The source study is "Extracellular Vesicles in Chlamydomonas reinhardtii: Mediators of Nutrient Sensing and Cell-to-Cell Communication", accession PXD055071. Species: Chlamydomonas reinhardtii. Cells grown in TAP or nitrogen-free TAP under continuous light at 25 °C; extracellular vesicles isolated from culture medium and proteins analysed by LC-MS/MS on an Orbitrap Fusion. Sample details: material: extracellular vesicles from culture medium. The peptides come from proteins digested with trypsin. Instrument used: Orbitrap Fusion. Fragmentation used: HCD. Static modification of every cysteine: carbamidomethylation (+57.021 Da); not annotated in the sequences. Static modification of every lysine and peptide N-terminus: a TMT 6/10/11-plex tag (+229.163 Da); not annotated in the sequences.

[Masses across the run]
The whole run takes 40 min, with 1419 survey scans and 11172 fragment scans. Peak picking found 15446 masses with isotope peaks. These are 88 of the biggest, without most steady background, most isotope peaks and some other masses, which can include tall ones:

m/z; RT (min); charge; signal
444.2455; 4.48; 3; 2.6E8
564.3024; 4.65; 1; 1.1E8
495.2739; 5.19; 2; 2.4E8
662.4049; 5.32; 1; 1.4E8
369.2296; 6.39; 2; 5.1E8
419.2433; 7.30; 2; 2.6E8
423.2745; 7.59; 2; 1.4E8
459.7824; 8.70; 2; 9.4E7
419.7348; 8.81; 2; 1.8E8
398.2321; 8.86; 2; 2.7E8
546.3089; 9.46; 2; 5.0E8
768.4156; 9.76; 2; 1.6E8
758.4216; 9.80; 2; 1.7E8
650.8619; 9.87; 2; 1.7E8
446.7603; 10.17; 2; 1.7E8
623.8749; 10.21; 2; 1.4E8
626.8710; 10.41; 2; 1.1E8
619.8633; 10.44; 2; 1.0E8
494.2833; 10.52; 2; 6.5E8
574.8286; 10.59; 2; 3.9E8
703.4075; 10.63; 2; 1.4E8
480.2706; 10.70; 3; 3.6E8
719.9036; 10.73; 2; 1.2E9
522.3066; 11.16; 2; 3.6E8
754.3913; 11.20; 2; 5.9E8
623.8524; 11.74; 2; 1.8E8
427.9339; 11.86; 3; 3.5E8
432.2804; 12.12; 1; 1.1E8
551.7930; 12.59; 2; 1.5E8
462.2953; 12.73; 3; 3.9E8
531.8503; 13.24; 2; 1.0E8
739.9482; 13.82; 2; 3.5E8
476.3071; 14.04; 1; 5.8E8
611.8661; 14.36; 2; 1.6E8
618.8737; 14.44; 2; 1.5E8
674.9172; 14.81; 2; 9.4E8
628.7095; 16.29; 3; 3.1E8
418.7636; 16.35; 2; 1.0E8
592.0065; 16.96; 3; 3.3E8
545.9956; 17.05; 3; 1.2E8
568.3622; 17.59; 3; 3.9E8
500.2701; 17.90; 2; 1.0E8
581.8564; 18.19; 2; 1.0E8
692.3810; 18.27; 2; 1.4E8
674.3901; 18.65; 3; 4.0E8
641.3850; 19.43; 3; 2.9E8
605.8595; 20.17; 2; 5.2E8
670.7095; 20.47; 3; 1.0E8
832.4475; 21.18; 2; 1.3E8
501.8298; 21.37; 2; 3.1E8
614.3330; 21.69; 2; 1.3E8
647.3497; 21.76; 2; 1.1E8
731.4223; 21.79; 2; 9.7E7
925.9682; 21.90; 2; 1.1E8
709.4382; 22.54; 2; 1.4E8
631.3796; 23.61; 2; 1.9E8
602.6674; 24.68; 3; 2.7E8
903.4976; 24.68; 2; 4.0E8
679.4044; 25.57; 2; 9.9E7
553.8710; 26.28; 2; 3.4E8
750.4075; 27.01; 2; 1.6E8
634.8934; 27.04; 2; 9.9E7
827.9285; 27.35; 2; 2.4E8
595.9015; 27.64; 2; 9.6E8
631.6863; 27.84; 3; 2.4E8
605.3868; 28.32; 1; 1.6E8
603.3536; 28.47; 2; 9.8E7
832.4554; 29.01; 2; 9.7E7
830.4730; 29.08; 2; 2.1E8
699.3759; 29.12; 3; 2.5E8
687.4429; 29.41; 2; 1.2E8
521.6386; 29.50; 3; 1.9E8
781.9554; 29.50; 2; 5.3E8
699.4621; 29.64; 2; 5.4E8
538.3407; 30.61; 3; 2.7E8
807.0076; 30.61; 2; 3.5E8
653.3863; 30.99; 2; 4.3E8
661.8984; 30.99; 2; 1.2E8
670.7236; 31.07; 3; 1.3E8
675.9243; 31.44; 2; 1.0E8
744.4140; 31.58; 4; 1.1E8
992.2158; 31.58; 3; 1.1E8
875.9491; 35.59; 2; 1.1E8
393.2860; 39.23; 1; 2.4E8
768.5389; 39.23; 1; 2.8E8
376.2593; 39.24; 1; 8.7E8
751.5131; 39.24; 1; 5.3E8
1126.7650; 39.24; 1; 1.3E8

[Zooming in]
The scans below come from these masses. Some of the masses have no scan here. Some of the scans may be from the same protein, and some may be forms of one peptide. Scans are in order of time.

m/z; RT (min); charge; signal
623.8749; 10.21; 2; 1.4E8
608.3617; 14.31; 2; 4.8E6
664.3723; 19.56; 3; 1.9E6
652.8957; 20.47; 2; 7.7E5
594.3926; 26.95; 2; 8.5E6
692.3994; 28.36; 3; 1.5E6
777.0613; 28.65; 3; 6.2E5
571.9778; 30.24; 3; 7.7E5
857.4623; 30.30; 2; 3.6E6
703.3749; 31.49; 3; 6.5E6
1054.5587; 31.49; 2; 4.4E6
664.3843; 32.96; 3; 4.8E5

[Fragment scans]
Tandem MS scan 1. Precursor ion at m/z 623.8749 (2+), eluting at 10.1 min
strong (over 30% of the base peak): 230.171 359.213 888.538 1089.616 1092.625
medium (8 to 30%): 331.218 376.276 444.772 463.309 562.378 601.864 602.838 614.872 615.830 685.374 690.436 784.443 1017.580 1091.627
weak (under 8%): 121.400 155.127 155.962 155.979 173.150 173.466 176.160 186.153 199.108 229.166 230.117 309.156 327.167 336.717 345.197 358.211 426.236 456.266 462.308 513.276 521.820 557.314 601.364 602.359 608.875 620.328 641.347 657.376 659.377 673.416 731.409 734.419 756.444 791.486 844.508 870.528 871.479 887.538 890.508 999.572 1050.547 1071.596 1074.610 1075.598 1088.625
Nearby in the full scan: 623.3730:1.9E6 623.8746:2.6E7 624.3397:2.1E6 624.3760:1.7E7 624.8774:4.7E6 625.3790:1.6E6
Assignment: EPTQVSK
Conf.: near certain, 99%
Source protein: Uncharacterized protein (CHLRE_02g102050v5, A0A2K3E2D1)
Assigned peaks:
199.11	internal PT
230.17	intact tag
309.16	internal PTQ-H2O
327.17	internal PTQ
331.22	a1
336.72	y4-H2O 2+
359.21	b1
376.28	y1
426.24	internal PTQV
444.77	y6 2+
456.27	b2
463.31	y2
557.31	b3
562.38	y3
614.87	parent-H2O 2+
657.38	a4
673.42	y4-NH3
685.37	b4
690.44	y4
756.44	a5
784.44	b5
791.49	y5
870.53	y6-H2O
871.48	b6
888.54	y6

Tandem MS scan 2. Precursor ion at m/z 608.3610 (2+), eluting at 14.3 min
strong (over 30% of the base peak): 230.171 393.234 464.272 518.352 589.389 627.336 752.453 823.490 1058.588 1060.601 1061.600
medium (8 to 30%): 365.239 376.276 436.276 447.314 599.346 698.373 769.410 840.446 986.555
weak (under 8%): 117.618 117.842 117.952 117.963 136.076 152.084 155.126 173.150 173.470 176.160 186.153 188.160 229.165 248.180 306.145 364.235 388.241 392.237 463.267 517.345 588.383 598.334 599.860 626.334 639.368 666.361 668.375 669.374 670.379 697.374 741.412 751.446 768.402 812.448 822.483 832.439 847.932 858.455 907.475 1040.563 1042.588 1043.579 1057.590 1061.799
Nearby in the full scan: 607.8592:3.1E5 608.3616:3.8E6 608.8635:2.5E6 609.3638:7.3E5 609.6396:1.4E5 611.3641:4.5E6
Assignment: YAYAAAK
Conf.: near certain, 99%
Source protein: Uncharacterized protein (CHLRE_02g102050v5, A0A2K3E2D1)
Assigned peaks:
136.08	Imm-Y
230.17	intact tag
306.15	internal AYA
365.24	a1
376.28	y1
393.23	b1
436.28	a2
447.31	y2
464.27	b2
518.35	y3
589.39	y4
627.34	b3
670.38	a4
698.37	b4
741.41	a5
752.45	y5
769.41	b5
812.45	a6
823.49	y6
840.45	b6

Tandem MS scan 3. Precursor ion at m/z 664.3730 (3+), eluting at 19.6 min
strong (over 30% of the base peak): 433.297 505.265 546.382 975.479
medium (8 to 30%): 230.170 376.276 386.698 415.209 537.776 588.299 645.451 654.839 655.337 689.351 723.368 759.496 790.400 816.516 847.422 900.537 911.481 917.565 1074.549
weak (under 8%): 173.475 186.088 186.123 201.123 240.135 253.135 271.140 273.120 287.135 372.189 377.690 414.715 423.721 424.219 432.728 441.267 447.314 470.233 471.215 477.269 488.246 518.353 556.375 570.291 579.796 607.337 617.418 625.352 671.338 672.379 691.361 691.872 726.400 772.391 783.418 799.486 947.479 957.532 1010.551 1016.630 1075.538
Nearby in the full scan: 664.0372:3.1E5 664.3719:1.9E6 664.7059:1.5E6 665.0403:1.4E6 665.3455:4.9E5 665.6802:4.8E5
Assignment: M[Oxidation]GAPSTGQVTGNVLGK
Conf.: near certain, 99%
Source protein: Uncharacterized protein (CHLRE_02g102050v5, A0A2K3E2D1)
Assigned peaks:
186.09	internal GQ
201.12	internal VT
230.17	intact tag
271.14	internal GNV
273.12	internal TGN
287.14	internal TGQ
372.19	internal VTGN
376.28	y1
433.30	y2
441.27	b3-CH4SO
477.27	a3
505.27	b3
546.38	y3
570.29	internal PSTGQV
625.35	b5-CH4SO
645.45	y4
671.34	b5-H2O
689.35	b5
726.40	b6-CH4SO
759.50	y5
772.39	b6-H2O
783.42	b7-CH4SO
790.40	b6
799.49	y6-NH3
816.52	y6
847.42	b7
900.54	y7-NH3
911.48	b8-CH4SO
917.57	y7
947.48	a8
975.48	b8
1010.55	b9-CH4SO
1016.63	y8
1074.55	b9

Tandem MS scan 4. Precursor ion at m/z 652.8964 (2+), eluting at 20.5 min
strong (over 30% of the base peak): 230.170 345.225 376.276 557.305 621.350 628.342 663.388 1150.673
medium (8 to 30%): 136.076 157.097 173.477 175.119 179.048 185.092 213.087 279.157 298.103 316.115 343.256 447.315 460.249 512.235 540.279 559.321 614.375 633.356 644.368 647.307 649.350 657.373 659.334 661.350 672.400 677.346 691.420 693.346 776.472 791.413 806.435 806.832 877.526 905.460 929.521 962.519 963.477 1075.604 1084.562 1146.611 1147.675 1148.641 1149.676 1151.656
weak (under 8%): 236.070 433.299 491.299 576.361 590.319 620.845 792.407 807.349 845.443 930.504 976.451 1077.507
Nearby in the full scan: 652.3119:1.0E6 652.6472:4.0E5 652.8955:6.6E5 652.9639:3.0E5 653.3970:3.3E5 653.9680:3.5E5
Assignment: LGVDSIDK
Conf.: very likely, 90%
Source protein: Defective in cullin neddylation protein (CHLRE_12g487400v5, A0A2K3D2D4)
Assigned peaks:
230.17	intact tag
343.26	b1
376.28	y1
491.30	y2
614.38	b4
691.42	y4
806.44	y5
929.52	b7
962.52	y7

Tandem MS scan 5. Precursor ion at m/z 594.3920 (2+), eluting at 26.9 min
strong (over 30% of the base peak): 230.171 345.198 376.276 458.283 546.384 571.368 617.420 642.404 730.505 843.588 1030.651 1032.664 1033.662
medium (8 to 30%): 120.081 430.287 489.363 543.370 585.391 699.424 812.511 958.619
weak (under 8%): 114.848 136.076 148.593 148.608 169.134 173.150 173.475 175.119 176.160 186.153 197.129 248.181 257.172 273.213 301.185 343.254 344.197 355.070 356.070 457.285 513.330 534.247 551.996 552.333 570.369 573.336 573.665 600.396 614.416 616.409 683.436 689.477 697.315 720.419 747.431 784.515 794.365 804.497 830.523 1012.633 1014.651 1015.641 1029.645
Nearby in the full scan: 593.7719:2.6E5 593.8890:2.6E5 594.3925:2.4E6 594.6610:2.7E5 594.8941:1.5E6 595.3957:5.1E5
Assignment: DLLAGIK
Conf.: toss-up, 50%
Other possibilities: DIIAGIK (toss-up, 50%)
Leucine and isoleucine cannot be told apart here.
Source protein: Heat shock protein 90C (HSP90C, Q66T67)
Assigned peaks, taking the likeliest candidate:
230.17	intact tag
345.20	b1
376.28	y1
430.29	a2
458.28	b2
489.36	y2
543.37	a3
546.38	y3
571.37	b3
585.39	parent-H2O 2+
600.40	y4-NH3
617.42	y4
642.40	b4
699.42	b5
730.51	y5
784.52	a6
812.51	b6
843.59	y6

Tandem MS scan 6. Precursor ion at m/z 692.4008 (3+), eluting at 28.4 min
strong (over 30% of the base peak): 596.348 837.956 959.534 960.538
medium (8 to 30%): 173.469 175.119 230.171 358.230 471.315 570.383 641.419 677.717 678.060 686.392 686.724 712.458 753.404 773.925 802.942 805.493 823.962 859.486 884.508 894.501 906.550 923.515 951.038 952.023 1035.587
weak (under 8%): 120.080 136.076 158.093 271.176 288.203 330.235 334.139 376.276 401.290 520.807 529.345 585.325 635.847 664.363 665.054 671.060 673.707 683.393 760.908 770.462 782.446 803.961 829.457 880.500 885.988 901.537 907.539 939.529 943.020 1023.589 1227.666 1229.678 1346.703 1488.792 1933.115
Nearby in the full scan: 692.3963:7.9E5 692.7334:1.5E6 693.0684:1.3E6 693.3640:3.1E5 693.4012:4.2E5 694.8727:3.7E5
Assignment: QLVAAGDRETLYQILR
Conf.: near certain, 99%
Source protein: Intraflagellar transport protein 81 (IFT81, Q68RJ5)
Assigned peaks:
136.08	Imm-Y
158.09	y1-NH3
175.12	y1
230.17	intact tag
271.18	y2-NH3
288.20	y2
330.24	a1
358.23	b1
401.29	y3
471.32	b2
520.81	b8 2+
529.35	y4
570.38	b3
585.33	b9 2+
596.35	y9 2+
635.85	b10 2+
641.42	b4
683.39	b11-H2O 2+
686.39	parent-H2O 3+
686.72	parent-NH3 3+
712.46	b5
753.40	y13 2+
773.93	b12 2+
802.94	y14 2+
805.49	y6
837.96	b13 2+
859.49	y15 2+
884.51	b7
885.99	b14-NH3 2+
894.50	b14 2+
906.55	y7
951.04	b15 2+
1023.59	b8-NH3
1035.59	y8
1346.70	y11-NH3
1488.79	y13-NH3

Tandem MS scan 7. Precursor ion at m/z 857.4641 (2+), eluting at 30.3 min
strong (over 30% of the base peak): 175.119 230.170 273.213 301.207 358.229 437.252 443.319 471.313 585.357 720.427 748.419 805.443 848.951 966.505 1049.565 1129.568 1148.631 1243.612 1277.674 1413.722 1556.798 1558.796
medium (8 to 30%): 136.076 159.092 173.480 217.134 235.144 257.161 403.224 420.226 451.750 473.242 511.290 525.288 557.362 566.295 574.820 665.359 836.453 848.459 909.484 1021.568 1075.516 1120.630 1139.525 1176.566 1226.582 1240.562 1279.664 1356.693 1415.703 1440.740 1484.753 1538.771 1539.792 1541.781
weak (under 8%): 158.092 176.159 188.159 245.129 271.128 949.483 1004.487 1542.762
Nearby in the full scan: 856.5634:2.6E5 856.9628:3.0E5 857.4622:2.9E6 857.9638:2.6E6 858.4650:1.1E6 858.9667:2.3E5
Assignment: AGLNYGPFVEYVR
Conf.: near certain, 99%
Source protein: Uncharacterized protein (CHLRE_02g102050v5, A0A2K3E2D1)
Assigned peaks:
136.08	Imm-Y
158.09	y1-NH3
175.12	y1
217.13	internal PF-CO
230.17	intact tag
245.13	internal PF
257.16	y2-NH3
273.21	a1
301.21	b1
358.23	b2
420.23	y3-NH3
437.25	y3
443.32	a3
471.31	b3
473.24	internal PFVE
557.36	a4
566.30	y4
585.36	b4
665.36	y5
720.43	a5
748.42	b5
805.44	b6
848.46	parent-H2O 2+
848.95	parent-NH3 2+
909.48	y7
949.48	y8-NH3
966.51	y8
1021.57	a8
1049.57	b8
1120.63	a9
1129.57	y9
1148.63	b9
1226.58	y10-NH3
1243.61	y10
1277.67	b10
1356.69	y11
1413.72	y12
1440.74	b11

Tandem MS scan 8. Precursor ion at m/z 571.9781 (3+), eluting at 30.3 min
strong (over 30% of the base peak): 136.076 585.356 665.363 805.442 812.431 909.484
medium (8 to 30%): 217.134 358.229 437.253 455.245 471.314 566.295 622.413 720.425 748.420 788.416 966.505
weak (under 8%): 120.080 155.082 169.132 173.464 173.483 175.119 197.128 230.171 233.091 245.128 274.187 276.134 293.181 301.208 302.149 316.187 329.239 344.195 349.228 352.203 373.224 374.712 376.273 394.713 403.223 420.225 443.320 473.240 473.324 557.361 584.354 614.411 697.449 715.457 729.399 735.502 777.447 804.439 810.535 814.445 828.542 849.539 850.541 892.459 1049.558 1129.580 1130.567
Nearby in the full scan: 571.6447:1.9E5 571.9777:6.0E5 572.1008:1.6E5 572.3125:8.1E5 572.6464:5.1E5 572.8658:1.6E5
The same neutral mass as scan 7, at another charge and at about the same time. The peaks in common include that scan's b6, b8, y1, y3, y4, y5, y7 and y8.
Assignment: AGLNYGPFVEYVR
Conf.: near certain, 99%
Source protein: Uncharacterized protein (CHLRE_02g102050v5, A0A2K3E2D1)
Assigned peaks:
120.08	Imm-F
136.08	Imm-Y
155.08	internal GP
175.12	y1
217.13	internal PF-CO
230.17	intact tag
245.13	internal PF
274.19	y2
301.21	b1
302.15	internal GPF
344.20	internal PFV
358.23	b2
420.23	y3-NH3
437.25	y3
443.32	a3
455.25	y7 2+
471.31	b3
473.24	internal PFVE
557.36	a4
566.30	y4
585.36	b4
665.36	y5
720.43	a5
748.42	b5
777.45	a6
788.42	b6-NH3
805.44	b6
812.43	y6
892.46	y7-NH3
909.48	y7
966.51	y8
1049.56	b8

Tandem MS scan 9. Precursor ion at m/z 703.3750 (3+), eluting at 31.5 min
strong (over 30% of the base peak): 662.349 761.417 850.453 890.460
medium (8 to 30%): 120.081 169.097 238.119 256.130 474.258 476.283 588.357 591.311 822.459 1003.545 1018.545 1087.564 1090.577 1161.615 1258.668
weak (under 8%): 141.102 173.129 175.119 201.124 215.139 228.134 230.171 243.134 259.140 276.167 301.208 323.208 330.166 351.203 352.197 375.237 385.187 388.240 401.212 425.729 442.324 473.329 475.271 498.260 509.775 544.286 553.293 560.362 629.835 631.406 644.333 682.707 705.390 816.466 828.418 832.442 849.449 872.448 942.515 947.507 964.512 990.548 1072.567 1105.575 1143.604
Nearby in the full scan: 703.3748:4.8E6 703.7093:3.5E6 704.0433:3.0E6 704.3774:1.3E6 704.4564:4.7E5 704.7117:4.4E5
Assignment: ASSLDFPASLEVADTVTR
Conf.: near certain, 99%
Source protein: Uncharacterized protein (CHLRE_02g102050v5, A0A2K3E2D1)
Assigned peaks:
120.08	Imm-F
141.10	internal PA-CO
169.10	internal PA
173.13	internal SL-CO
175.12	y1
201.12	internal SL
215.14	internal LE-CO
230.17	intact tag
238.12	internal PAS-H2O
243.13	internal LE
256.13	internal PAS
259.14	y2-NH3
276.17	y2
301.21	b1
330.17	internal SLE
375.24	y3
388.24	b2
475.27	b3
476.28	y4
498.26	internal PASLE
560.36	a4
588.36	b4
591.31	y5
629.84	y12 2+
644.33	y6-H2O
662.35	y6
761.42	y7
822.46	a6
832.44	b6-H2O
850.45	b6
872.45	y8-H2O
890.46	y8
947.51	b7
990.55	a8
1003.55	y9
1018.55	b8
1072.57	y10-H2O
1087.56	b9-H2O
1090.58	y10
1105.58	b9
1143.60	y11-H2O
1161.62	y11
1258.67	y12

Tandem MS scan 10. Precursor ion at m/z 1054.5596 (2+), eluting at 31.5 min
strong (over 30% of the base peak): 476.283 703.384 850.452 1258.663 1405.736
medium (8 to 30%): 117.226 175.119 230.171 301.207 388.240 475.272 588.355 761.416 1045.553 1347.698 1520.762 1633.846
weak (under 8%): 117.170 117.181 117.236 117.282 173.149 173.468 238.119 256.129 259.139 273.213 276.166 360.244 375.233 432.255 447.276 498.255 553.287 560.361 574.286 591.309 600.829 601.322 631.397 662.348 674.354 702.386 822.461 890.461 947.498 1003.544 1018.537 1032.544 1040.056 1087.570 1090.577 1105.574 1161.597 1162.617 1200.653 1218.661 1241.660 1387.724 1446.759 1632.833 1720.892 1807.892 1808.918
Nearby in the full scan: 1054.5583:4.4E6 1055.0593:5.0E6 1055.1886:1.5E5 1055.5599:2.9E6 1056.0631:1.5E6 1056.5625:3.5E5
The same neutral mass as scan 9, in a different charge state and at about the same time. Shared peaks include scan 9's y4, y5, y6, y7, y8, y9, y10 and y12.
Assignment: ASSLDFPASLEVADTVTR
Conf.: near certain, 99%
Source protein: Uncharacterized protein (CHLRE_02g102050v5, A0A2K3E2D1)
Assigned peaks:
175.12	y1
230.17	intact tag
238.12	internal PAS-H2O
256.13	internal PAS
259.14	y2-NH3
273.21	a1
276.17	y2
301.21	b1
360.24	a2
375.23	y3
388.24	b2
447.28	a3
475.27	b3
476.28	y4
498.26	internal PASLE
560.36	a4
574.29	y5-NH3
588.36	b4
591.31	y5
662.35	y6
703.38	b5
761.42	y7
822.46	a6
850.45	b6
890.46	y8
947.50	b7
1003.54	y9
1018.54	b8
1045.55	parent-H2O 2+
1087.57	b9-H2O
1090.58	y10
1105.57	b9
1200.65	b10-H2O
1218.66	b10
1258.66	y12
1347.70	b11
1387.72	y13-H2O
1405.74	y13
1446.76	b12
1520.76	y14
1632.83	b14
1633.85	y15
1720.89	y16
1807.89	y17

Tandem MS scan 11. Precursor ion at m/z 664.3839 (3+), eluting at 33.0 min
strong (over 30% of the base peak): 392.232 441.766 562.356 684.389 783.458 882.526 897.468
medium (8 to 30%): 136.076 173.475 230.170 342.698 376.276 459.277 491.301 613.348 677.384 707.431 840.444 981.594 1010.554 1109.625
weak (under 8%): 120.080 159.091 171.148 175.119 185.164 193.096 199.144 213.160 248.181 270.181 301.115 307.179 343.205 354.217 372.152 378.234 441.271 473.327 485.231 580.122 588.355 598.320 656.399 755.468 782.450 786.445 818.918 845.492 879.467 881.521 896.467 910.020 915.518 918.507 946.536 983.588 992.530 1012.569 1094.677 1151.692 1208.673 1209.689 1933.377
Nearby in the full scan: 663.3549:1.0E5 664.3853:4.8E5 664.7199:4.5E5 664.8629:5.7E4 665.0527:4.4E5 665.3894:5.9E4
Assignment: AGTPGAVVVLGYDWK
Conf.: near certain, 99%
Source protein: Uncharacterized protein (CHLRE_02g102050v5, A0A2K3E2D1)
Assigned peaks:
136.08	Imm-Y
159.09	Imm-W
171.15	internal VV-CO
185.16	internal VL-CO
199.14	internal VV
213.16	internal VL
230.17	intact tag
270.18	internal AVV
376.28	y1
441.27	b3-H2O
459.28	b3
562.36	y2
613.35	b5
677.38	y3
684.39	b6
755.47	a7
783.46	b7
840.44	y4
882.53	b8
897.47	y5
981.59	b9
1010.55	y6
1094.68	b10
1109.63	y7
1151.69	b11

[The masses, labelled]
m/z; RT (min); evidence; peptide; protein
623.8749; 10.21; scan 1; EPTQVSK; Uncharacterized protein (A0A2K3E2D1)
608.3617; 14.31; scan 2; YAYAAAK; Uncharacterized protein (A0A2K3E2D1)
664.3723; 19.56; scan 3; M[Oxidation]GAPSTGQVTGNVLGK; Uncharacterized protein (A0A2K3E2D1)
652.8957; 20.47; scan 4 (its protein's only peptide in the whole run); LGVDSIDK; Defective in cullin neddylation protein (A0A2K3D2D4) (rests on one peptide)
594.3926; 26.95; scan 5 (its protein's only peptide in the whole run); DLLAGIK (I or L uncertain); HSP90C (rests on one peptide)
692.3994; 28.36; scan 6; QLVAAGDRETLYQILR; IFT81
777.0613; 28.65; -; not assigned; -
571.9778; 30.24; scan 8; AGLNYGPFVEYVR; Uncharacterized protein (A0A2K3E2D1)
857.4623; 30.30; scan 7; AGLNYGPFVEYVR; Uncharacterized protein (A0A2K3E2D1)
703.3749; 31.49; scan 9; ASSLDFPASLEVADTVTR; Uncharacterized protein (A0A2K3E2D1)
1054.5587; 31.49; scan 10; ASSLDFPASLEVADTVTR; Uncharacterized protein (A0A2K3E2D1)
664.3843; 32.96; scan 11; AGTPGAVVVLGYDWK; Uncharacterized protein (A0A2K3E2D1)

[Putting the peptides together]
- Scans 1, 2, 3, 7, 8, 9, 10 and 11: 6 peptides of Uncharacterized protein (CHLRE_02g102050v5, A0A2K3E2D1). These scans cover residues 164-181, 215-229, 744-750, 770-785, 847-859 and 873-879 of its 883 residues.